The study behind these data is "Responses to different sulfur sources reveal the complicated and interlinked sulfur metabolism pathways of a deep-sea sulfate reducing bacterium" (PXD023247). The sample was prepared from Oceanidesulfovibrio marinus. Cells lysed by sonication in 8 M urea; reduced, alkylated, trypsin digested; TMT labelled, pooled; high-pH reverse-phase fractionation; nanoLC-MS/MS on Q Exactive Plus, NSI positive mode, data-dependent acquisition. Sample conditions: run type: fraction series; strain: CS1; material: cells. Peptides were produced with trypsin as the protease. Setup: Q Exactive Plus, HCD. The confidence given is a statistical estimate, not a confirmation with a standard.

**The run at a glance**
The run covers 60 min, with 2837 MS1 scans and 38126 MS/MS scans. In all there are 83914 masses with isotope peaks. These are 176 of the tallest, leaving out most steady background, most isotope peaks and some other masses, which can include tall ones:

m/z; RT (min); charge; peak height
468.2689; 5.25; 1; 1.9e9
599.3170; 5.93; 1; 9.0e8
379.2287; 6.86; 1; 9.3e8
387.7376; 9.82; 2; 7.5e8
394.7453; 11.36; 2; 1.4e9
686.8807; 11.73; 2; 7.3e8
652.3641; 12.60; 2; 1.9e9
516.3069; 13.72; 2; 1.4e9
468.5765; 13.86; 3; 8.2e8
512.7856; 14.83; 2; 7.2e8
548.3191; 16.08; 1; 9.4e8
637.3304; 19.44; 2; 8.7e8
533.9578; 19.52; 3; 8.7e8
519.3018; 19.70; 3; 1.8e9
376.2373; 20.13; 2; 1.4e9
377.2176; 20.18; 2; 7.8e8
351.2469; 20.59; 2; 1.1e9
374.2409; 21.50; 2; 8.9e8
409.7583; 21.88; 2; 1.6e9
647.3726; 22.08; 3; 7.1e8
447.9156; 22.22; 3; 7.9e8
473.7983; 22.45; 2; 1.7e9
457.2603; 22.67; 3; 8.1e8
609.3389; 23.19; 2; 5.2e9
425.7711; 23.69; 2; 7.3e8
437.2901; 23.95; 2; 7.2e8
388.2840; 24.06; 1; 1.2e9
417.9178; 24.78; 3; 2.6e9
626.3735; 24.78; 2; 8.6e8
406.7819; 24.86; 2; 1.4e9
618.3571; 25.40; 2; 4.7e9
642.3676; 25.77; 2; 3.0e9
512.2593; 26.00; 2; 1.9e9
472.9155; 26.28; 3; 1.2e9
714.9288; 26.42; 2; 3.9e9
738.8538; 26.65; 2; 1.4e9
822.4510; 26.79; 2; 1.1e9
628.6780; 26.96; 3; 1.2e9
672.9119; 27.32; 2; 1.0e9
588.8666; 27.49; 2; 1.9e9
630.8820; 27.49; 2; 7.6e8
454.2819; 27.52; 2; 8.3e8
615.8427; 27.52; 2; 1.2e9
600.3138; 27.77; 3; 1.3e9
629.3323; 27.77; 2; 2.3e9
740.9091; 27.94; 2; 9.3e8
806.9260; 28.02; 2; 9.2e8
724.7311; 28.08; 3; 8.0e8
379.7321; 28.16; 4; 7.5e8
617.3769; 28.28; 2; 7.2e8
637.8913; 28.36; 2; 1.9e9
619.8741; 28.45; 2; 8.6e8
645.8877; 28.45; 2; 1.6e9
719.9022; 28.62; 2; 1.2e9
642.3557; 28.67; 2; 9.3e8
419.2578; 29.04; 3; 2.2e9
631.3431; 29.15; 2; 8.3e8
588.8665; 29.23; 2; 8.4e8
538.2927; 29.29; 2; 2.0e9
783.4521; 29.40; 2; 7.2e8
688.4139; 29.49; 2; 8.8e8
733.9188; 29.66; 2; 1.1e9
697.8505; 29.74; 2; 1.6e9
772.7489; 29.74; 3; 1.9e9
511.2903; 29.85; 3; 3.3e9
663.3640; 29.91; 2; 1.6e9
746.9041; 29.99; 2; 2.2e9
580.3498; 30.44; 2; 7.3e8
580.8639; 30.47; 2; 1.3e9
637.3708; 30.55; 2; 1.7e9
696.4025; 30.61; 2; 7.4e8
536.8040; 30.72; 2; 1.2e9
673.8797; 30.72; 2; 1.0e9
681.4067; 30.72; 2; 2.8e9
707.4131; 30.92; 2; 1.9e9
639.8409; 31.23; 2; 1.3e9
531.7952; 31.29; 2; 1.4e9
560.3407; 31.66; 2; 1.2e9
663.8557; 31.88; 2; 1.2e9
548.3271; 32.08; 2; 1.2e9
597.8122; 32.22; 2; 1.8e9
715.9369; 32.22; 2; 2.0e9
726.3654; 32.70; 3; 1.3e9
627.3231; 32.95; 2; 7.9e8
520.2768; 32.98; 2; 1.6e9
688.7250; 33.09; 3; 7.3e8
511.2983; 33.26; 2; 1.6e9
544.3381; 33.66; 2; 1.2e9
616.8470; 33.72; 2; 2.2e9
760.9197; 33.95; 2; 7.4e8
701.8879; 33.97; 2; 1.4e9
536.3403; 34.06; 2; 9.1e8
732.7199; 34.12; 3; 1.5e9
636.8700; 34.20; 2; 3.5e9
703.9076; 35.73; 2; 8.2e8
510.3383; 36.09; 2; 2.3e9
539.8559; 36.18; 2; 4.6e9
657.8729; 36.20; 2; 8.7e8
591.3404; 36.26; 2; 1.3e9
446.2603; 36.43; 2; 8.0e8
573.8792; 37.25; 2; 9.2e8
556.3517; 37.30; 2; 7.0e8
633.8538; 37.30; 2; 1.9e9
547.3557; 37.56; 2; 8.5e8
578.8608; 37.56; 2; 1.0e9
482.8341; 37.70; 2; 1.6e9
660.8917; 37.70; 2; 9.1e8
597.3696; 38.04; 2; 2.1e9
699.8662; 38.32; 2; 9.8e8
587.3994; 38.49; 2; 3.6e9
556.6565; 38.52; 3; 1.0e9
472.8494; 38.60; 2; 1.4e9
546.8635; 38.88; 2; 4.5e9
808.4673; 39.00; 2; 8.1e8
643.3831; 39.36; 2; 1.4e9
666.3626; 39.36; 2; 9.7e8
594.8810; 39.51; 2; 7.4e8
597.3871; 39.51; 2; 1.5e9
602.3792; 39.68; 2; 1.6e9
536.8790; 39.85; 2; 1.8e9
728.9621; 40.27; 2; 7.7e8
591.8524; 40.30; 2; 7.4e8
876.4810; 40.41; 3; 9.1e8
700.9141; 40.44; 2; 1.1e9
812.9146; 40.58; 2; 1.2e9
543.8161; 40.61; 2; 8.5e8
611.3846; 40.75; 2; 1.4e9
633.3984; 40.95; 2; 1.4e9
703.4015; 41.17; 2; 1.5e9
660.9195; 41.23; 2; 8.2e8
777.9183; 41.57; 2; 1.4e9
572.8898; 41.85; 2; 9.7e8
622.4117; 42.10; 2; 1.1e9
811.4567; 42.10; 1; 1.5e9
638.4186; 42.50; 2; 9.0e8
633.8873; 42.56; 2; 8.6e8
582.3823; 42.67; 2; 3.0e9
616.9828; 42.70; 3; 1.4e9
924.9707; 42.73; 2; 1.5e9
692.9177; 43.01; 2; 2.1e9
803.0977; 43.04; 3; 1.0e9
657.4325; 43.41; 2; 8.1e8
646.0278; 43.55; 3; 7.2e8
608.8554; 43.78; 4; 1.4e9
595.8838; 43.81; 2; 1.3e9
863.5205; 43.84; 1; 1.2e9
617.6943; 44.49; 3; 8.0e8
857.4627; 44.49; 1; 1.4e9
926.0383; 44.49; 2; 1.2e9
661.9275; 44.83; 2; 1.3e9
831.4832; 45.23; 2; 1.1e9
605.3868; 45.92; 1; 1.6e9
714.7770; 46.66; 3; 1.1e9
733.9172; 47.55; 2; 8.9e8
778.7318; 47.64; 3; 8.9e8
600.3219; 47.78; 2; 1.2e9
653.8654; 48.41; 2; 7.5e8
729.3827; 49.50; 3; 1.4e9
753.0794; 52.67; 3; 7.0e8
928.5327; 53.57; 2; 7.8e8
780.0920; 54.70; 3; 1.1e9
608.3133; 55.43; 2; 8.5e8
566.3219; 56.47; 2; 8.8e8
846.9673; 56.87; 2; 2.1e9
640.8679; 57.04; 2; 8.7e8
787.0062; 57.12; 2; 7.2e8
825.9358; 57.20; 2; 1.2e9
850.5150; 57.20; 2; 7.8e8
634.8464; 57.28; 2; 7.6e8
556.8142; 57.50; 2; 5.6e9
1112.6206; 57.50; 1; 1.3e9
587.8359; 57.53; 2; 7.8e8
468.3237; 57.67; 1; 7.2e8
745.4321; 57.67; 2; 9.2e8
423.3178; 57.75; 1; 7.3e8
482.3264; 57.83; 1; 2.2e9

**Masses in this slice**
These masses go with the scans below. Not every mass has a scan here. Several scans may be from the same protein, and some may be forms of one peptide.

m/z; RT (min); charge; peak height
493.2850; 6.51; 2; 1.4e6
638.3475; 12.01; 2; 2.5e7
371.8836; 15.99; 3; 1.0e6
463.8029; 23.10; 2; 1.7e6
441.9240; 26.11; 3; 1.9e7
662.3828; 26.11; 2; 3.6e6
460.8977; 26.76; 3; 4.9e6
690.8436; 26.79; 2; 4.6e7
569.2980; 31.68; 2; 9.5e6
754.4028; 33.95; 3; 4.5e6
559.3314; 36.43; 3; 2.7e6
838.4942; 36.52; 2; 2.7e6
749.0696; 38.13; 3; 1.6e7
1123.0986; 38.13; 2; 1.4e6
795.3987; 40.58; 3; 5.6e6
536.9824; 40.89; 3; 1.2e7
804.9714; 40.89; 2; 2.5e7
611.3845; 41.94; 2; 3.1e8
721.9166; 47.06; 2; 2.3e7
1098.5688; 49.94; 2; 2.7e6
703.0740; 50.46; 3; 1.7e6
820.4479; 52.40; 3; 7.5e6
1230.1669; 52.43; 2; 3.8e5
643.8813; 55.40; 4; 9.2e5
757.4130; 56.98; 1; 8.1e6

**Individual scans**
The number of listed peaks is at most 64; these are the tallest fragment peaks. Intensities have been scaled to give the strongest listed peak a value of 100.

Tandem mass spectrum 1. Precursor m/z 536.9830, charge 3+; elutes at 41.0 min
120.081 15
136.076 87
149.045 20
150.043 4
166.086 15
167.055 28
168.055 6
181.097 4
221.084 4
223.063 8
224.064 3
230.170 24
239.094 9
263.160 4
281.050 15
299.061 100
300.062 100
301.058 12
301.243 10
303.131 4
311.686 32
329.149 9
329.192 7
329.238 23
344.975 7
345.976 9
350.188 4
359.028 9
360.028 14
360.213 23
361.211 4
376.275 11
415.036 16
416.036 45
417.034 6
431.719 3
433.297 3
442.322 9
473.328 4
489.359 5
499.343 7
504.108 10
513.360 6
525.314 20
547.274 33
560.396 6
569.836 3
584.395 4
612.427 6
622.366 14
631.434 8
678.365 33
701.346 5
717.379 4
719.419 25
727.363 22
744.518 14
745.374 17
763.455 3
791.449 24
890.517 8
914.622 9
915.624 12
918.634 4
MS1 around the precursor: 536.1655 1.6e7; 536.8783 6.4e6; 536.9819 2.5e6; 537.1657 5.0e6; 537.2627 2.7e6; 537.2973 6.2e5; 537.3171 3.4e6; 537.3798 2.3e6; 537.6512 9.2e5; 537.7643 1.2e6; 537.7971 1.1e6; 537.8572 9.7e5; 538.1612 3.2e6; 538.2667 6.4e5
Peptide matches:
- [TMT6plex]-VYGEIVPPPVPGR, 99%
Ion assignments:
136.076 → immonium Y
230.170 → whole tag
263.160 → y5 2+
301.243 → a1
311.686 → y6 2+
329.192 → y3
329.238 → b1
360.213 → y7 2+
525.314 → y5
622.366 → y6
678.365 → b4
719.419 → y7
763.455 → a5
791.449 → b5
890.517 → b6

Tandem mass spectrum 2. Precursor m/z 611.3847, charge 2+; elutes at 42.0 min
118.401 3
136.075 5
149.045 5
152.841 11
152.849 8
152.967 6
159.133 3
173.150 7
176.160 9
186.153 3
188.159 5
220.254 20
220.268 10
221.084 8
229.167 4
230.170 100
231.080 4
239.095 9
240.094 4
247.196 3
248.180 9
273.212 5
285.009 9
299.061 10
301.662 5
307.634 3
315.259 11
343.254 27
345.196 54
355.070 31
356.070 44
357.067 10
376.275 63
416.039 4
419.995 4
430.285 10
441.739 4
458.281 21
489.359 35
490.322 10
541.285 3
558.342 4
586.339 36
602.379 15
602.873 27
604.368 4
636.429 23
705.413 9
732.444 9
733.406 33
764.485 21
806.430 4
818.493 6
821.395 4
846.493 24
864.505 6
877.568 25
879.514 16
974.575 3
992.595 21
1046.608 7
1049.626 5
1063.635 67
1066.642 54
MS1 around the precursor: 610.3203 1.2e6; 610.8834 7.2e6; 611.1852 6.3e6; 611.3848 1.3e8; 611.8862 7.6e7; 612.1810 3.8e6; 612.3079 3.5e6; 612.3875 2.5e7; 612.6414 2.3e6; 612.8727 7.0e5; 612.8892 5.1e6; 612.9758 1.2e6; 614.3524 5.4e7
Peptide matches: no confident match

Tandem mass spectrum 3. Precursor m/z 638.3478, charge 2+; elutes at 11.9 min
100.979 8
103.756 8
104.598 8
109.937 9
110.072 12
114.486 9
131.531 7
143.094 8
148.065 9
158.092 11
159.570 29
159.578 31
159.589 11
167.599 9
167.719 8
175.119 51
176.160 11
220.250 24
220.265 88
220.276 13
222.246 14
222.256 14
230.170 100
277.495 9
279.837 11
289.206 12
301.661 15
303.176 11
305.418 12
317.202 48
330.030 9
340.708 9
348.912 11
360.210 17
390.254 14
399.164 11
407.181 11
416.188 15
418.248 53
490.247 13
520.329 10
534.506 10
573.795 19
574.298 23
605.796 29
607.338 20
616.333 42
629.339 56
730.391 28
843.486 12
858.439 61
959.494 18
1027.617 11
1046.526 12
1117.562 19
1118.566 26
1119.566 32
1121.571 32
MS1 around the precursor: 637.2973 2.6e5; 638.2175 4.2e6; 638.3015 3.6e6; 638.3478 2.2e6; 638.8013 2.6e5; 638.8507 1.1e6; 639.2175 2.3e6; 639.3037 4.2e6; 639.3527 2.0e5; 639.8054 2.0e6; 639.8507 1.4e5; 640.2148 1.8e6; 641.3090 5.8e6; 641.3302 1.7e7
Peptide matches:
- [TMT6plex]-STPGASISGNR, 75%
Ion assignments:
158.092 → y1-NH3
175.119 → y1
230.170 → whole tag
289.206 → a1
317.202 → b1
390.254 → a2
416.188 → y4-NH3
418.248 → b2
629.339 → p-H2O 2+
730.391 → b6
843.486 → b7
858.439 → y9
959.494 → y10

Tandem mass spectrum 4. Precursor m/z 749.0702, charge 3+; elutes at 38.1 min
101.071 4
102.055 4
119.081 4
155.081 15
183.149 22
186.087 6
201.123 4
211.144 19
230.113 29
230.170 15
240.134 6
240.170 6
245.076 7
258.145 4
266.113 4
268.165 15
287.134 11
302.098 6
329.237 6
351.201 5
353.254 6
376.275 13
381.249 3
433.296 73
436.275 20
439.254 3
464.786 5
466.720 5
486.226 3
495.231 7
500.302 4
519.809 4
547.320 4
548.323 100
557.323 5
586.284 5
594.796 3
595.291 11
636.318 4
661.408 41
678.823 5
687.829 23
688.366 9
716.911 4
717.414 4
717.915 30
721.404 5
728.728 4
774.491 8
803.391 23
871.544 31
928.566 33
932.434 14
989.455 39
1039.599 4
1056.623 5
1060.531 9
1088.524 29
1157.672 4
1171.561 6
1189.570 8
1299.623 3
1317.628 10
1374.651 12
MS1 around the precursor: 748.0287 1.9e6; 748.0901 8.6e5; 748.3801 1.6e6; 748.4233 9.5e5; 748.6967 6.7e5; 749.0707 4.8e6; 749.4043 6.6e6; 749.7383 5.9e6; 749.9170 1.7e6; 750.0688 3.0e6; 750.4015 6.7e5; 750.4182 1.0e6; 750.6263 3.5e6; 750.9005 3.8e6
Peptide matches:
- [TMT6plex]-VGNGMDEGVTQGPLIDGK[TMT6plex], 99%
Ion assignments:
101.071 → immonium Q
102.055 → immonium E
155.081 → int. GP
183.149 → int. PL-CO
186.087 → int. QG
201.123 → int. VT
211.144 → int. PL
230.113 → int. TQ
230.170 → whole tag
240.134 → int. GVT-H2O
245.076 → int. DE
258.145 → int. GVT
268.165 → int. GPL
287.134 → int. TQG
302.098 → int. DEG
329.237 → b1
376.275 → y1
381.249 → int. GPLI
433.296 → y2
436.275 → y6 2+
439.254 → int. PLID
464.786 → y7 2+
500.302 → b3
519.809 → y8-H2O 2+
548.323 → y3
557.323 → b4
661.408 → y4
688.366 → b5
774.491 → y5
803.391 → b6
871.544 → y6
928.566 → y7
932.434 → b7
989.455 → b8
1039.599 → y8-NH3
1056.623 → y8
1060.531 → a9
1088.524 → b9
1157.672 → y9
1171.561 → b10-H2O
1189.570 → b10
1299.623 → b11-H2O
1317.628 → b11
1374.651 → b12

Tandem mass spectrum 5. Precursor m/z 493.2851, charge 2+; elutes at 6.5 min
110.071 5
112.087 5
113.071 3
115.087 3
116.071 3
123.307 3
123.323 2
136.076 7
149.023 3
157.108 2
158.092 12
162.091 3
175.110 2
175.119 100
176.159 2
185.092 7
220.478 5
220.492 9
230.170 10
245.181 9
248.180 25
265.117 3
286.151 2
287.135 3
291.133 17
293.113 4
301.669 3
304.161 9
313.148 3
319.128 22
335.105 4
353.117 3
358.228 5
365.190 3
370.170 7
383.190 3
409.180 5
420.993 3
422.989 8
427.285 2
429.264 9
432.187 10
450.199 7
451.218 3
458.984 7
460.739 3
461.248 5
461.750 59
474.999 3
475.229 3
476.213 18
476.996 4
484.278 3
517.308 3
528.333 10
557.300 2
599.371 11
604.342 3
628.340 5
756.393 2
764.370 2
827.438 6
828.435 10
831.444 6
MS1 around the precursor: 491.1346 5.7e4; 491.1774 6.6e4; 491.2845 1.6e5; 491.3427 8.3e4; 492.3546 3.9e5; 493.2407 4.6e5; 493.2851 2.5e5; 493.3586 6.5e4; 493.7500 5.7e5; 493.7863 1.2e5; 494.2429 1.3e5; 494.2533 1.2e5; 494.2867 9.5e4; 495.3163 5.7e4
Peptide matches: no confident match

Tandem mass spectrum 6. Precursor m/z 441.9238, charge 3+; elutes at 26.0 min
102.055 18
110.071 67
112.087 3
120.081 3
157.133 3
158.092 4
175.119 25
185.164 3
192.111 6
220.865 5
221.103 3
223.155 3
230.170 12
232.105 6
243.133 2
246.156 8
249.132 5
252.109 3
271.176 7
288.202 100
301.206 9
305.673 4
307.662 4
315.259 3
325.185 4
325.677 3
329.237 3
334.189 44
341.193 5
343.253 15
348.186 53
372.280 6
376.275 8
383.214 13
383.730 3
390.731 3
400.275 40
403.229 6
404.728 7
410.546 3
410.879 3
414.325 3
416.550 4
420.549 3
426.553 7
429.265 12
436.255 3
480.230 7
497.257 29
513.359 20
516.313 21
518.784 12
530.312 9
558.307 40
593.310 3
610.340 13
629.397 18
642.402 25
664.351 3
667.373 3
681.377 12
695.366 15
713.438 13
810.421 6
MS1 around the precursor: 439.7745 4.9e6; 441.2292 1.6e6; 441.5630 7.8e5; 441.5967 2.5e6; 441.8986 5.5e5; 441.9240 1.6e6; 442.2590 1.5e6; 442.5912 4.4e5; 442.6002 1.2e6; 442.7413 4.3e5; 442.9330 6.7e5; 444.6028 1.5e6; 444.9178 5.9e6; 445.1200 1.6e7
Peptide matches:
- [TMT6plex]-AQEHILDLR, 99%
Ion assignments:
102.055 → immonium E
110.071 → immonium H
112.087 → immonium R-NH3
158.092 → y1-NH3
175.119 → y1
230.170 → whole tag
271.176 → y2-NH3
288.202 → y2
301.206 → b1
348.186 → b4 2+
383.730 → y6 2+
403.229 → y3
404.728 → b5 2+
429.265 → b2
516.313 → y4
518.784 → b7 2+
530.312 → a3
558.307 → b3
629.397 → y5
667.373 → a4
695.366 → b4

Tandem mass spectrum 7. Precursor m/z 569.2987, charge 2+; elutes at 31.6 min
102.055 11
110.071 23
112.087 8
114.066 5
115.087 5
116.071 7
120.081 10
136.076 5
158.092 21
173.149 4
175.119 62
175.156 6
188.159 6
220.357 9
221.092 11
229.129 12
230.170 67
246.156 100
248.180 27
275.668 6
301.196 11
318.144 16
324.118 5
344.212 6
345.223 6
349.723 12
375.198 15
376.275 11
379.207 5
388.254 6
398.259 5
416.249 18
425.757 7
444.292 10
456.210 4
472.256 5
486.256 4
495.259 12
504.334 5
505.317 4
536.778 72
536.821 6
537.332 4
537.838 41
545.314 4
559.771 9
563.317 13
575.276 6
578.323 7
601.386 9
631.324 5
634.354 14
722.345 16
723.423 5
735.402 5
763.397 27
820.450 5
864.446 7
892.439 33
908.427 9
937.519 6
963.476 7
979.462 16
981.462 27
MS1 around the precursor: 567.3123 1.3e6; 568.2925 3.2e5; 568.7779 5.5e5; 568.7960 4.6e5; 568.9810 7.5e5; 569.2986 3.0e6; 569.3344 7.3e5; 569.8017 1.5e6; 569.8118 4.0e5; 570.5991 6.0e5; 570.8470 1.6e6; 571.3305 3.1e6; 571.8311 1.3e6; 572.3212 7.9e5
Peptide matches:
- [TMT6plex]-WFAEEAR, 99%
Ion assignments:
102.055 → immonium E
112.087 → immonium R-NH3
120.081 → immonium F
158.092 → y1-NH3
175.119 → y1
229.129 → y2-NH3
230.170 → whole tag
246.156 → y2
375.198 → y3
388.254 → a1
416.249 → b1
563.317 → b2
575.276 → y5
634.354 → b3
722.345 → y6
735.402 → a4
763.397 → b4
864.446 → a5
892.439 → b5
963.476 → b6

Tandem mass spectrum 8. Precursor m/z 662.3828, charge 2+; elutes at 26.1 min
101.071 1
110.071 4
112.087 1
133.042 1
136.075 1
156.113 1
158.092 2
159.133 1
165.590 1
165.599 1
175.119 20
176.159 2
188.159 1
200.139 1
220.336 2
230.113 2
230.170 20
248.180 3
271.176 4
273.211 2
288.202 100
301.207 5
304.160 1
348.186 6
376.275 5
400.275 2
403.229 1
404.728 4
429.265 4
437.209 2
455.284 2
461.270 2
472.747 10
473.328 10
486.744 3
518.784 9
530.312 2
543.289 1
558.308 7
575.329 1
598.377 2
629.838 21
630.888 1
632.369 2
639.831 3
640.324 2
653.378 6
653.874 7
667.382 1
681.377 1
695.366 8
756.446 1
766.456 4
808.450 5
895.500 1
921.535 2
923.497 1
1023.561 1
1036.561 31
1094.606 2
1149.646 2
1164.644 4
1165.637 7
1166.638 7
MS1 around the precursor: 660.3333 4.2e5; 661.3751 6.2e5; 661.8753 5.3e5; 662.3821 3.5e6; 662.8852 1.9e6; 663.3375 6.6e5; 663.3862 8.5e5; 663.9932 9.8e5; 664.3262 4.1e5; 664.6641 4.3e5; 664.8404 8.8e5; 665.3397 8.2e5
The same neutral mass as scan 6, in a different charge state and at about the same time. Recurring here: that scan's b3, b4, b4 2+, b5 2+, b7 2+, y1, y2 and y3.
Peptide matches:
- [TMT6plex]-AQEHILDLR, 99%
Ion assignments:
101.071 → immonium Q
110.071 → immonium H
112.087 → immonium R-NH3
158.092 → y1-NH3
175.119 → y1
230.170 → whole tag
271.176 → y2-NH3
273.211 → a1
288.202 → y2
301.207 → b1
348.186 → b4 2+
403.229 → y3
404.728 → b5 2+
429.265 → b2
455.284 → int. ILDL
461.270 → b6 2+
518.784 → b7 2+
530.312 → a3
558.308 → b3
575.329 → b8 2+
653.378 → p-H2O 2+
653.874 → p-NH3 2+
695.366 → b4
766.456 → y6
808.450 → b5
895.500 → y7
921.535 → b6
1023.561 → y8
1036.561 → b7
1149.646 → b8

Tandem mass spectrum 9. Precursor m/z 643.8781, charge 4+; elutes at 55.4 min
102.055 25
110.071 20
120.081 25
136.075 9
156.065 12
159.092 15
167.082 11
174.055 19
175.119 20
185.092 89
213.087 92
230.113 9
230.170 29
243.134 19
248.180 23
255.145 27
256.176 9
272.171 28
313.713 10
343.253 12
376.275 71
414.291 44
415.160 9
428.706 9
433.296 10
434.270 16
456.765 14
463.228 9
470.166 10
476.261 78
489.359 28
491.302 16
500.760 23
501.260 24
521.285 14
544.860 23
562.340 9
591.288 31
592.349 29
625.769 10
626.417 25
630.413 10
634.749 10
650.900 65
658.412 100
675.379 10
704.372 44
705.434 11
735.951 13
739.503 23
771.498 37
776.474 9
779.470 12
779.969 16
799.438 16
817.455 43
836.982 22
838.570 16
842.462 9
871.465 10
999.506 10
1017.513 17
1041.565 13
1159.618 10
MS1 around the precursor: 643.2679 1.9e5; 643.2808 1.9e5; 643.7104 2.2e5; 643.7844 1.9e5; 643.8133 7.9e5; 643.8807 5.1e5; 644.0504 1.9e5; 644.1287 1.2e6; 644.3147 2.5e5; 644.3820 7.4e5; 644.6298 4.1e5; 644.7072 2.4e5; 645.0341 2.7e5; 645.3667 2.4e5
Peptide matches:
- [TMT6plex]-IAPFLEDSGLPDHLVLHLK[TMT6plex], 99%
Ion assignments:
102.055 → immonium E
110.071 → immonium H
120.081 → immonium F
230.170 → whole tag
313.713 → y3 2+
343.253 → b1
376.275 → y1
414.291 → b2
434.270 → y9 3+
463.228 → int. LPDH
489.359 → y2
544.860 → y7 2+
626.417 → y3
630.413 → a4
650.900 → y9 2+
658.412 → b4
675.379 → int. PDHLVL
735.951 → y11 2+
739.503 → y4
771.498 → b5
779.470 → y12 2+
779.969 → y12 2+ 13C
836.982 → y13 2+
838.570 → y5
1159.618 → b9

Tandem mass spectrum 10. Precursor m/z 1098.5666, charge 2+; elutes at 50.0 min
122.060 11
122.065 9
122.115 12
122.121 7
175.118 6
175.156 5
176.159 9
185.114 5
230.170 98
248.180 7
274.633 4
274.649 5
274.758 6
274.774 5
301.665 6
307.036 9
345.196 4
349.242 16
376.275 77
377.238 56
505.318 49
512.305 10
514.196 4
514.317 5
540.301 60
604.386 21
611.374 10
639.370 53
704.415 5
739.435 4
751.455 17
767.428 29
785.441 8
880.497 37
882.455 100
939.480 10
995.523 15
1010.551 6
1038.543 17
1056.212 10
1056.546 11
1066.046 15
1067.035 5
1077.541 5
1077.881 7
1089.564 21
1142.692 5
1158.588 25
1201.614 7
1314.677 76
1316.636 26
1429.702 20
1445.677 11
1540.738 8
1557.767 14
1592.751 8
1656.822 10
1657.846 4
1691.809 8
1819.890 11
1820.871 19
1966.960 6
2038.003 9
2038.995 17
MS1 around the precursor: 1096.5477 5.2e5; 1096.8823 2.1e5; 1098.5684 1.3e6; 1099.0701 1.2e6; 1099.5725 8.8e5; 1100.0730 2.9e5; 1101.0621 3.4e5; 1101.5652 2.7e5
Peptide matches:
- [TMT6plex]-FYVQDGVYDEFVEK[TMT6plex], 99%
Ion assignments:
230.170 → whole tag
349.242 → a1
376.275 → y1
377.238 → b1
505.318 → y2
512.305 → a2
540.301 → b2
604.386 → y3
611.374 → a3
639.370 → b3
739.435 → a4
751.455 → y4
767.428 → b4
880.497 → y5
882.455 → b5
939.480 → b6
995.523 → y6
1010.551 → a7
1038.543 → b7
1089.564 → p-H2O 2+
1158.588 → y7
1201.614 → b8
1314.677 → y9
1316.636 → b9
1429.702 → y10
1445.677 → b10
1540.738 → y11-NH3
1557.767 → y11
1592.751 → b11
1656.822 → y12
1691.809 → b12
1819.890 → y13
1820.871 → b13

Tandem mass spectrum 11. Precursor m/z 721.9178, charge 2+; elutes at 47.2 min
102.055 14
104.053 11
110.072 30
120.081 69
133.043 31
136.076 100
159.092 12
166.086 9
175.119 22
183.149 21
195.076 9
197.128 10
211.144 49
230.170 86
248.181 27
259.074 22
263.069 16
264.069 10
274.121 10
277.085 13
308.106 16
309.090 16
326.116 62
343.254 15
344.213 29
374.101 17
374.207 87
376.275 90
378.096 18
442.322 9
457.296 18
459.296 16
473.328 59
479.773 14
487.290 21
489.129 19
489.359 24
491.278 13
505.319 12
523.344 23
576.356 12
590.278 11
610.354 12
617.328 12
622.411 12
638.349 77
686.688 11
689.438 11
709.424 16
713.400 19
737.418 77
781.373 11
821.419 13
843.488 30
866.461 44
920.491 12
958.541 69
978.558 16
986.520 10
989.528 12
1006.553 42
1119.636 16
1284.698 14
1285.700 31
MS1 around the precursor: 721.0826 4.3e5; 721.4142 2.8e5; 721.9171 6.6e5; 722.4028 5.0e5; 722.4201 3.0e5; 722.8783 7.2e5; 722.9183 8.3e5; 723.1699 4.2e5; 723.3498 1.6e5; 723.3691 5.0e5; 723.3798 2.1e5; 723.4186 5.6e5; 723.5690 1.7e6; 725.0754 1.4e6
Peptide matches:
- [TMT6plex]-NLC[Carbamidomethyl]GFVFK[TMT6plex], 99%
Ion assignments:
120.081 → immonium F
133.043 → immonium C(cam)
230.170 → whole tag
344.213 → b1
376.275 → y1
457.296 → b2
523.344 → y2
617.328 → b3
622.411 → y3
713.400 → p-NH3 2+
821.419 → b5
920.491 → b6

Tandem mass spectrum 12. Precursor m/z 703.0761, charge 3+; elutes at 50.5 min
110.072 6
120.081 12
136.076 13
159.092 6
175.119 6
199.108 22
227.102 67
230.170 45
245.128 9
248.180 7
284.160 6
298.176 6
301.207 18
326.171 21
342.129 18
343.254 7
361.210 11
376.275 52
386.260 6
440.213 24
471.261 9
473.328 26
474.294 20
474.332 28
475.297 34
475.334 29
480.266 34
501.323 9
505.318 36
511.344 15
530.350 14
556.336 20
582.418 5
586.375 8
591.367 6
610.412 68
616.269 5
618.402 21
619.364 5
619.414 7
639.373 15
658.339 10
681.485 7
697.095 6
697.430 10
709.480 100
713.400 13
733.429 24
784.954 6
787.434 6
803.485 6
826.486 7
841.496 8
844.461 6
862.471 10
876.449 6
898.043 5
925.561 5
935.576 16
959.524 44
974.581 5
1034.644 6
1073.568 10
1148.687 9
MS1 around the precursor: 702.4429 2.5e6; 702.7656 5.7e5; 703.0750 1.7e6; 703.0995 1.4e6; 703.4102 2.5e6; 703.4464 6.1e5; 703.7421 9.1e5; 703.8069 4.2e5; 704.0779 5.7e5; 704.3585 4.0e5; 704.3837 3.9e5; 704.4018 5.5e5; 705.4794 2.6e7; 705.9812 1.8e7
Peptide matches:
- [TMT6plex]-APLVVPEVNPQ[Deamidated]DLEK[TMT6plex], 99%
Ion assignments:
199.108 → int. PE-CO
227.102 → int. PE
230.170 → whole tag
301.207 → b1
326.171 → int. VPE
342.129 → int. PQ[Deamidated]D
376.275 → y1
440.213 → int. PEVN
471.261 → y6-H2O 2+
480.266 → y6 2+
505.318 → y2
511.344 → b3
582.418 → a4
610.412 → b4
618.402 → y3
681.485 → a5
709.480 → b5
733.429 → y4
844.461 → y5-H2O
862.471 → y5
935.576 → b7
959.524 → y6
1034.644 → b8
1073.568 → y7
1148.687 → b9

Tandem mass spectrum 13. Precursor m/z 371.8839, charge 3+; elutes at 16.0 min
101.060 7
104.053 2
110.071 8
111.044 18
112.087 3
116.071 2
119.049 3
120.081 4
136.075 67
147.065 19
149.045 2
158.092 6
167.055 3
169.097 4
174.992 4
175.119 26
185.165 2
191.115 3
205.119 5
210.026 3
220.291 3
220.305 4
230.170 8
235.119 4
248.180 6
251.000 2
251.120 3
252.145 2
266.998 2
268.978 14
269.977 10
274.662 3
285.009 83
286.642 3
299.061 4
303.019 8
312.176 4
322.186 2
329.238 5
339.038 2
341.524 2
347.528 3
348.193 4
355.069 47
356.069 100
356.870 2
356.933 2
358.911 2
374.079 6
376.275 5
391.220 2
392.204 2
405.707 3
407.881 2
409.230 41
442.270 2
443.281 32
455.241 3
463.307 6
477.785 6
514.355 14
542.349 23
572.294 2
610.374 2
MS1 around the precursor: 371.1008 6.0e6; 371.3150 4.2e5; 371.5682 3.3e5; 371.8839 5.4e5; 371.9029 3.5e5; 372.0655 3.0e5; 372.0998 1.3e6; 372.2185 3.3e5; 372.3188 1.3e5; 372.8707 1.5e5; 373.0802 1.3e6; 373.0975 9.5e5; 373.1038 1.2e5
Peptide matches:
- [TMT6plex]-VNVYPHR, 99%
Ion assignments:
110.071 → immonium H
112.087 → immonium R-NH3
136.075 → immonium Y
158.092 → y1-NH3
175.119 → y1
205.119 → y3 2+
230.170 → whole tag
312.176 → y2
329.238 → b1
391.220 → y3-H2O
392.204 → y3-NH3
409.230 → y3
443.281 → b2
514.355 → a3
542.349 → b3
572.294 → y4

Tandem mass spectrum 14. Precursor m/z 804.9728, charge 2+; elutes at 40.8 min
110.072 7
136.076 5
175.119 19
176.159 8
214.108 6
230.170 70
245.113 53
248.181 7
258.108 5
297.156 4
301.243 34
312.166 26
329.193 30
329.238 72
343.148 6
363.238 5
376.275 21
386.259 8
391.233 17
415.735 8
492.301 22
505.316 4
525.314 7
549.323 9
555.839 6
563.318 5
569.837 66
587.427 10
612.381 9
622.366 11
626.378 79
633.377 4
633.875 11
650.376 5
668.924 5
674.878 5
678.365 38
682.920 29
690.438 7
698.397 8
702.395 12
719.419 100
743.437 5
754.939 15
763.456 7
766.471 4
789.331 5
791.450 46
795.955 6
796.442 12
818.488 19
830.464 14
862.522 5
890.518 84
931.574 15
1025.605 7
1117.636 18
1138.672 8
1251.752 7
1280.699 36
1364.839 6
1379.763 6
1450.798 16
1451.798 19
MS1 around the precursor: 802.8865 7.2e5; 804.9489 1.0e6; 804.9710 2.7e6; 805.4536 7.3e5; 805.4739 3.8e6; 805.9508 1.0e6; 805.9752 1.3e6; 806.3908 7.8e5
Same neutral mass as scan 1, in a different charge state and at about the same time. Shared peaks include scan 1's b1, b4, b5, b6, y3, y5, y6 and y7.
Peptide matches:
- [TMT6plex]-VYGEIVPPPVPGR, 99%
Ion assignments:
136.076 → immonium Y
175.119 → y1
230.170 → whole tag
301.243 → a1
312.166 → y3-NH3
329.193 → y3
329.238 → b1
391.233 → int. VPPP
492.301 → b2
525.314 → y5
549.323 → b3
622.366 → y6
678.365 → b4
702.395 → y7-NH3
719.419 → y7
763.456 → a5
791.450 → b5
818.488 → y8
862.522 → a6
890.518 → b6
931.574 → y9
1117.636 → y11
1280.699 → y12

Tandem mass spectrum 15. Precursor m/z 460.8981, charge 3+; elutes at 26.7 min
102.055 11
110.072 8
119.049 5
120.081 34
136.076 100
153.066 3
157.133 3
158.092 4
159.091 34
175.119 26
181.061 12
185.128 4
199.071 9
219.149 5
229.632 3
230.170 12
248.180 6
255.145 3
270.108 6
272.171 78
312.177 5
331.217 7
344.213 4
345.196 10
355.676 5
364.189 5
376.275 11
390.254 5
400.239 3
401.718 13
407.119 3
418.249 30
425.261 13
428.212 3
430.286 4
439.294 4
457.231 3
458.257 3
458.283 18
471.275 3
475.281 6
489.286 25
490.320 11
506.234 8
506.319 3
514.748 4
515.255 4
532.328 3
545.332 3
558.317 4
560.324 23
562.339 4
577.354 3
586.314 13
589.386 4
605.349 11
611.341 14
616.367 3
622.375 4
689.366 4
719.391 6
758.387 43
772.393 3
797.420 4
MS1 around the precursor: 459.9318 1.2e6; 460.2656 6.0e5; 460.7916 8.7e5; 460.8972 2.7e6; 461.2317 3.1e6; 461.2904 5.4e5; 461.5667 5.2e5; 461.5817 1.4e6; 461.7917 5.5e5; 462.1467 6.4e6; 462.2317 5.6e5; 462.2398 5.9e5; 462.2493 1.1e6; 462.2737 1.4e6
Peptide matches:
- [TMT6plex]-DLFNM[Oxidation]QDPR, 99%
Ion assignments:
120.081 → immonium F
158.092 → y1-NH3
175.119 → y1
230.170 → whole tag
255.145 → y2-NH3
272.171 → y2
345.196 → b1
430.286 → a2
458.283 → b2
515.255 → y4
577.354 → a3
605.349 → b3
719.391 → b4
Another precursor seems to contribute: [TMT6plex]-NNQWWLHR, 3+, precursor 461.58. Ions: y2 312.177, y3 425.261, b2 458.257, b3 586.314, y4 611.341, b4 772.393, y5 797.420

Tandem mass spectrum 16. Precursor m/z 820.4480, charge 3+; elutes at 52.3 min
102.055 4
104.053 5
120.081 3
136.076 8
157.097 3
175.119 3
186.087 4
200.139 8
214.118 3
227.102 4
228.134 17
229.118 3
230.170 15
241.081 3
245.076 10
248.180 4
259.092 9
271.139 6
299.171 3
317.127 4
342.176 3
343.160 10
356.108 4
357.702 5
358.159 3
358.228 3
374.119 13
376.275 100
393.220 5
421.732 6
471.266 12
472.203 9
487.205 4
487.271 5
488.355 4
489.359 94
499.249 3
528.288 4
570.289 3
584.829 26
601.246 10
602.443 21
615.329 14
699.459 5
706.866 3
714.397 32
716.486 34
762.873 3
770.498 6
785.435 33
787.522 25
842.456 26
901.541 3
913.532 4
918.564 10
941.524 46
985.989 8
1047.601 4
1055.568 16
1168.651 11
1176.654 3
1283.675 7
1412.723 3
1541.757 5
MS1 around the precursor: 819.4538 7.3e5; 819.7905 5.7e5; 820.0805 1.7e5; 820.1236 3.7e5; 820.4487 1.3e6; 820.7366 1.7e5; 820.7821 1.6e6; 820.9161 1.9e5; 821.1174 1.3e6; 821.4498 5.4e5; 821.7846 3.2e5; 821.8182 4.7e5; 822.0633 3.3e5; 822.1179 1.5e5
Peptide matches:
- [TMT6plex]-QEQVAGVNLDEEMANLIK[TMT6plex], 99%
Ion assignments:
102.055 → immonium E
104.053 → immonium M
157.097 → int. GV
186.087 → int. AN
200.139 → int. QV-CO
214.118 → int. VN
228.134 → int. QV
229.118 → int. LD
230.170 → whole tag
241.081 → int. EE-H2O
245.076 → int. DE
259.092 → int. EE
271.139 → int. GVN
299.171 → int. QVA
317.127 → int. MAN
342.176 → int. AGVN
343.160 → int. NLD
356.108 → int. DEE-H2O
358.159 → int. LDE
358.228 → b1
374.119 → int. DEE
376.275 → y1
472.203 → int. NLDE
487.205 → int. LDEE
487.271 → b2
489.359 → y2
602.443 → y3
615.329 → b3
699.459 → y4-NH3
714.397 → b4
716.486 → y4
770.498 → y5-NH3
785.435 → b5
787.522 → y5
842.456 → b6
901.541 → y6-NH3
913.532 → a7
918.564 → y6
941.524 → b7
1047.601 → y7
1055.568 → b8
1168.651 → b9
1176.654 → y8
1283.675 → b10
1412.723 → b11
1541.757 → b12

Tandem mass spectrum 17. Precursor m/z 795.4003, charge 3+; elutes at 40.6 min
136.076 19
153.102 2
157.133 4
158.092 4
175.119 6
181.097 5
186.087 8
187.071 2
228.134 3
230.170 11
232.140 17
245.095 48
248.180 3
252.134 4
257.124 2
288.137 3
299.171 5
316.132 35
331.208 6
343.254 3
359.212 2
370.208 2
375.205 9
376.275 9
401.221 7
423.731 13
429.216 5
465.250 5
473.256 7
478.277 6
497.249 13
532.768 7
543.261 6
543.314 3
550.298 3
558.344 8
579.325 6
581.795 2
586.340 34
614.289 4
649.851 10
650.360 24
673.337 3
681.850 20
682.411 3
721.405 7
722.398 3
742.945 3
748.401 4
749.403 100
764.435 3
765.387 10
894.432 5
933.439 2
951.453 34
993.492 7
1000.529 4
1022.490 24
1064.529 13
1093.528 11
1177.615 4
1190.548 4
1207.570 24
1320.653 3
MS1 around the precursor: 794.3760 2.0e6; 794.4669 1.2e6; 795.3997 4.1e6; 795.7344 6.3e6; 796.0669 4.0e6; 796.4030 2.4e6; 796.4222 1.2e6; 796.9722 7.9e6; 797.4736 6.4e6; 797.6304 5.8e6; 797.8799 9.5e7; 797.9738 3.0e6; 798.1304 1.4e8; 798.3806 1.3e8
Peptide matches:
- [TMT6plex]-ENIYPM[Oxidation]AINAAGEDATFVGR, 99%
Ion assignments:
136.076 → immonium Y
158.092 → y1-NH3
175.119 → y1
186.087 → int. NA
187.071 → int. GE
228.134 → int. NI
230.170 → whole tag
232.140 → y2
245.095 → int. PM[Oxidation]
257.124 → int. NAA
299.171 → int. AIN
316.132 → int. PM[Oxidation]A
331.208 → y3
359.212 → b1
370.208 → int. AINA
429.216 → int. PM[Oxidation]AI
473.256 → b2
478.277 → y4
543.261 → int. PM[Oxidation]AIN
558.344 → a3
579.325 → y5
586.340 → b3
650.360 → y6
721.405 → a4
749.403 → b4
765.387 → y7
894.432 → y8
933.439 → y9-H2O
951.453 → y9
993.492 → b6
1000.529 → b7-CH4SO
1022.490 → y10
1064.529 → b7
1093.528 → y11
1177.615 → b8
1190.548 → y12-NH3
1207.570 → y12
1320.653 → y13

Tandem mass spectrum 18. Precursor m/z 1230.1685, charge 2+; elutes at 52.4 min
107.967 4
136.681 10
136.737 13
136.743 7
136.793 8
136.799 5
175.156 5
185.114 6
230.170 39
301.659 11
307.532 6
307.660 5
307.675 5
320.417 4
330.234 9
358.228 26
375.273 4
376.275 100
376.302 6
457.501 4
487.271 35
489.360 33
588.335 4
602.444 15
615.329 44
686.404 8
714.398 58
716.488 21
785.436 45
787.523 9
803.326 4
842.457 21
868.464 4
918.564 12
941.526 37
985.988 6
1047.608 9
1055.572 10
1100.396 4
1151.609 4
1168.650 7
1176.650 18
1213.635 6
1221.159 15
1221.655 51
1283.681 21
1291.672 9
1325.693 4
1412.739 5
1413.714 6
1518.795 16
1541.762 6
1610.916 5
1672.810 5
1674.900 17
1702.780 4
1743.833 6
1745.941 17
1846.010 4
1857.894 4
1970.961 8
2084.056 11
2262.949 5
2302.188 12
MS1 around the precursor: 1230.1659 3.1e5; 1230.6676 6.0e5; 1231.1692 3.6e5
Same neutral mass as scan 16, at another charge and at about the same time. The peaks in common include that scan's y1, y2, y3, y4, y5, y6, y7 and y8.
Peptide matches:
- [TMT6plex]-QEQVAGVNLDEEMANLIK[TMT6plex], 99%
Ion assignments:
230.170 → whole tag
330.234 → a1
358.228 → b1
376.275 → y1
487.271 → b2
489.360 → y2
602.444 → y3
615.329 → b3
686.404 → a4
714.398 → b4
716.488 → y4
785.436 → b5
787.523 → y5
842.457 → b6
918.564 → y6
941.526 → b7
1047.608 → y7
1055.572 → b8
1168.650 → b9
1176.650 → y8
1221.159 → p-H2O 2+
1221.655 → p-NH3 2+
1283.681 → b10
1291.672 → y9
1518.795 → y11
1541.762 → b12
1672.810 → b13
1674.900 → y13
1743.833 → b14
1745.941 → y14
1857.894 → b15
1970.961 → b16
2084.056 → b17

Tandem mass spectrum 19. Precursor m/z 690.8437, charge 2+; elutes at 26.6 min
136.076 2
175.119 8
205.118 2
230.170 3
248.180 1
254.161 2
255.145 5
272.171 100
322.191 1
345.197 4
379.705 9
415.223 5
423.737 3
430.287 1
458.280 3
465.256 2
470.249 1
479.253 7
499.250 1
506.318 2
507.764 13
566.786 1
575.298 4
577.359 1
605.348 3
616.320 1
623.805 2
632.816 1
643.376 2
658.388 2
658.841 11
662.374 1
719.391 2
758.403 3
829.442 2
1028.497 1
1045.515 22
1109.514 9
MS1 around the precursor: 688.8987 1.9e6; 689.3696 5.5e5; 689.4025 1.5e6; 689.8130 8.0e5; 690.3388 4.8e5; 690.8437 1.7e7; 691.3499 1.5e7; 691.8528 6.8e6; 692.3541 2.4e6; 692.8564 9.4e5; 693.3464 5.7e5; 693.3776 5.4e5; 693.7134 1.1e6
The same neutral mass as scan 15, in a different charge state and at about the same time. Recurring here: that scan's b1, b2, b3, b4, y1 and y2.
Peptide matches:
- [TMT6plex]-DLFNM[Oxidation]QDPR, 99%
Ion assignments:
175.119 → y1
230.170 → whole tag
254.161 → y2-H2O
255.145 → y2-NH3
272.171 → y2
345.197 → b1
430.287 → a2
458.280 → b2
577.359 → a3
605.348 → b3
658.841 → p-CH4SO 2+
719.391 → b4
1045.515 → b7-CH4SO
1109.514 → b7

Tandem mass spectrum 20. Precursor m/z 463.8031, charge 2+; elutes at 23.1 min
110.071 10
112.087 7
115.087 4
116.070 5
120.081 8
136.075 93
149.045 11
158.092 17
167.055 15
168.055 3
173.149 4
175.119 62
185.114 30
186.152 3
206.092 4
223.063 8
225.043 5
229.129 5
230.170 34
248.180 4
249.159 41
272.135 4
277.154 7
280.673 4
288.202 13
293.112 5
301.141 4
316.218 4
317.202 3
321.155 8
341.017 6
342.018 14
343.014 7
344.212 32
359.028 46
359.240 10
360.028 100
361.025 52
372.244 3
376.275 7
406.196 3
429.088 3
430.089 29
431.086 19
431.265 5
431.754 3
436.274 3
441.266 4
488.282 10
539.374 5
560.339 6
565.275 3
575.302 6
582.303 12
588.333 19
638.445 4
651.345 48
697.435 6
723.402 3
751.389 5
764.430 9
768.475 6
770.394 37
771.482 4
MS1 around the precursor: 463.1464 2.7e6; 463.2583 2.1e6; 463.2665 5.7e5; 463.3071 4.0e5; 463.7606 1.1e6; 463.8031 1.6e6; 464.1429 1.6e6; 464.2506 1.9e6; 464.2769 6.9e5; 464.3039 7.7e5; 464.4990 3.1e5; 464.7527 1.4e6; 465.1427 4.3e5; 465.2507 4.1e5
Peptide matches:
- [TMT6plex]-PVIVGGR, 40%
Ion assignments:
112.087 → immonium R-NH3
158.092 → y1-NH3
175.119 → y1
230.170 → whole tag
272.135 → y3-NH3
539.374 → b3
638.445 → b4

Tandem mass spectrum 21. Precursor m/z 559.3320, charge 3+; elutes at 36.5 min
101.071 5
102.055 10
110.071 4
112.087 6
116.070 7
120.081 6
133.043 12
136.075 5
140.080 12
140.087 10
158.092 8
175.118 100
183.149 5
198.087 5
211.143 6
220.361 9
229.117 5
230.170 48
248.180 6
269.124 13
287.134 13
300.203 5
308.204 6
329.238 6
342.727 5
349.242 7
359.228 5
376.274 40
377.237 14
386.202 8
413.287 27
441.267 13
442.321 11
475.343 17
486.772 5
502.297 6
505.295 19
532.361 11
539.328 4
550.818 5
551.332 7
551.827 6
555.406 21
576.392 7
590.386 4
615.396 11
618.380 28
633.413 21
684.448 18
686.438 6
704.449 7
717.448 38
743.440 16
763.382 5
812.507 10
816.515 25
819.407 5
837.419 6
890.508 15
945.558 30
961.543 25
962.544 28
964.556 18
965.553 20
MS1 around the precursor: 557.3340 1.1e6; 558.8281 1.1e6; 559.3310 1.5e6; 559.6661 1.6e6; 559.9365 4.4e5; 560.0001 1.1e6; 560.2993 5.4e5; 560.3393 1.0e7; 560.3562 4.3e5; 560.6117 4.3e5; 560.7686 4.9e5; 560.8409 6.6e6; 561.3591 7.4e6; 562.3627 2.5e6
Peptide matches:
- [TMT6plex]-VLLEQC[Carbamidomethyl]AGTVK[TMT6plex], 99%
Ion assignments:
101.071 → immonium Q
102.055 → immonium E
133.043 → immonium C(cam)
230.170 → whole tag
308.204 → y4-H2O 2+
329.238 → b1
376.274 → y1
442.321 → b2
475.343 → y2
555.406 → b3
576.392 → y3
615.396 → y4-H2O
633.413 → y4
684.448 → b4
686.438 → y5-H2O
704.449 → y5
812.507 → b5

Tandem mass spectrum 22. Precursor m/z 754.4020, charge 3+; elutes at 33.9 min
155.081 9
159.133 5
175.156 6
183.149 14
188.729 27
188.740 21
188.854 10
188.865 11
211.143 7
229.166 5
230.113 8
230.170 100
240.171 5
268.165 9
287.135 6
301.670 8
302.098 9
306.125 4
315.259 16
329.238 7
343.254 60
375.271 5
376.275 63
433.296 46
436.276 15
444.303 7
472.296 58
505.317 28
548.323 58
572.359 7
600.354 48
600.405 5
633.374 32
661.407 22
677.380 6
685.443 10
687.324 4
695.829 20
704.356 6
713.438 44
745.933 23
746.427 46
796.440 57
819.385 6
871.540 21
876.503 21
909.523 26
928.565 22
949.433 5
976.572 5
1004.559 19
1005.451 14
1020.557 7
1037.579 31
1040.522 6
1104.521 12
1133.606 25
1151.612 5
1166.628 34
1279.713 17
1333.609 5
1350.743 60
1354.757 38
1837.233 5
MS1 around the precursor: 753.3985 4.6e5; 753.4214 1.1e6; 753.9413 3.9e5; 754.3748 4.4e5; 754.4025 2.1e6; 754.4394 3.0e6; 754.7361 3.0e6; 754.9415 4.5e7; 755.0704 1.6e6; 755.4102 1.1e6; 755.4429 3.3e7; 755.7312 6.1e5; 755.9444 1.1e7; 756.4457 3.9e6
Against scan 4, the neutral mass is about 16.00 Da heavier. Shared peaks include scan 4's b1, y1, y2, y3, y4, y6, y6 2+ and y7. Shifted by that mass: scan 4's b5 to 704.356, b6 to 819.385, b8 to 1005.451, b9 to 1104.521.
Peptide matches:
- [TMT6plex]-VGNGM[Oxidation]DEGVTQGPLIDGK[TMT6plex], 99%
Ion assignments:
230.170 → whole tag
268.165 → int. GPL
287.135 → int. TQG
302.098 → int. DEG
329.238 → b1
376.275 → y1
433.296 → y2
436.276 → y6 2+
548.323 → y3
661.407 → y4
704.356 → b5
819.385 → b6
871.540 → y6
928.565 → y7
1005.451 → b8
1040.522 → b9-CH4SO
1104.521 → b9
Another precursor seems to contribute: [TMT6plex]-LEQIYQEK[TMT6plex], 2+, precursor 754.94. Ions: b2 472.296, y2 505.317, b3 600.354, y3 633.374, b4 713.438, y4 796.440, b5 876.503, y5 909.523, b6 1004.559, y6 1037.579, b7 1133.606, y7 1166.628

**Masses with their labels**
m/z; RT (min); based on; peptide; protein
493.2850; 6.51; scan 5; unknown; -
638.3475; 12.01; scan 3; [TMT6plex]-STPGASISGNR (uncertain); HD domain-containing protein (A0ABX6NDX7), if the peptide is right
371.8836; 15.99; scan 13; [TMT6plex]-VNVYPHR; asd
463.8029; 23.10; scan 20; [TMT6plex]-PVIVGGR (only a guess); dinB, if the peptide is right
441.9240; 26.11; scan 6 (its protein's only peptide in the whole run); [TMT6plex]-AQEHILDLR; 5-formyltetrahydrofolate cyclo-ligase (A0ABX6NIK1) (rests on one peptide)
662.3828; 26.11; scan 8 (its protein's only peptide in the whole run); [TMT6plex]-AQEHILDLR; 5-formyltetrahydrofolate cyclo-ligase (A0ABX6NIK1) (rests on one peptide)
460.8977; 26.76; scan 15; [TMT6plex]-DLFNM[Oxidation]QDPR; asd
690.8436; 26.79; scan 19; [TMT6plex]-DLFNM[Oxidation]QDPR; asd
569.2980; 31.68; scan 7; [TMT6plex]-WFAEEAR; NAD-dependent succinate-semialdehyde dehydrogenase (A0ABX6NGP5)
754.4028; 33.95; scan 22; [TMT6plex]-VGNGM[Oxidation]DEGVTQGPLIDGK[TMT6plex]; NAD-dependent succinate-semialdehyde dehydrogenase (A0ABX6NGP5)
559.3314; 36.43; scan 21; [TMT6plex]-VLLEQC[Carbamidomethyl]AGTVK[TMT6plex]; NAD-dependent succinate-semialdehyde dehydrogenase (A0ABX6NGP5)
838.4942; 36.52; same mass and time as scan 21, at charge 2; [TMT6plex]-VLLEQC[Carbamidomethyl]AGTVK[TMT6plex]; NAD-dependent succinate-semialdehyde dehydrogenase (A0ABX6NGP5)
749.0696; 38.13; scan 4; [TMT6plex]-VGNGMDEGVTQGPLIDGK[TMT6plex]; NAD-dependent succinate-semialdehyde dehydrogenase (A0ABX6NGP5)
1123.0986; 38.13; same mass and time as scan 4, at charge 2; [TMT6plex]-VGNGMDEGVTQGPLIDGK[TMT6plex]; NAD-dependent succinate-semialdehyde dehydrogenase (A0ABX6NGP5)
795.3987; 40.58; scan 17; [TMT6plex]-ENIYPM[Oxidation]AINAAGEDATFVGR; asd
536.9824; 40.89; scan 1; [TMT6plex]-VYGEIVPPPVPGR; NAD-dependent succinate-semialdehyde dehydrogenase (A0ABX6NGP5)
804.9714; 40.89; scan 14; [TMT6plex]-VYGEIVPPPVPGR; NAD-dependent succinate-semialdehyde dehydrogenase (A0ABX6NGP5)
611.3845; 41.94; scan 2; unknown; -
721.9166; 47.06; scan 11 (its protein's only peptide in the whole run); [TMT6plex]-NLC[Carbamidomethyl]GFVFK[TMT6plex]; DUF1722 domain-containing protein (A0A6P1ZGQ4) (rests on one peptide)
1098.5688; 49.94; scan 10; [TMT6plex]-FYVQDGVYDEFVEK[TMT6plex]; NAD-dependent succinate-semialdehyde dehydrogenase (A0ABX6NGP5)
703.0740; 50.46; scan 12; [TMT6plex]-APLVVPEVNPQ[Deamidated]DLEK[TMT6plex]; asd
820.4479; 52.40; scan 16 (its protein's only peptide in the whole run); [TMT6plex]-QEQVAGVNLDEEMANLIK[TMT6plex]; flgK (rests on one peptide)
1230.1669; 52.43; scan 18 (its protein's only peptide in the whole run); [TMT6plex]-QEQVAGVNLDEEMANLIK[TMT6plex]; flgK (rests on one peptide)
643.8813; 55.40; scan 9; [TMT6plex]-IAPFLEDSGLPDHLVLHLK[TMT6plex]; HD domain-containing protein (A0ABX6NDX7)
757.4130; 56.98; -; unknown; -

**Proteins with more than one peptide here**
- Scans 1, 4, 7, 10, 14, 21 and 22: 5 peptides of NAD-dependent succinate-semialdehyde dehydrogenase (E8L03_12725, A0ABX6NGP5). These scans cover residues 118-124, 126-138, 240-250, 295-308 and 318-335 of its 484 residues.
- Scans 12, 13, 15, 17 and 19: 4 peptides of Aspartate-semialdehyde dehydrogenase (asd, A0A6P1ZPW2). These scans cover residues 107-121, 177-192 and 279-298 of its 348 residues.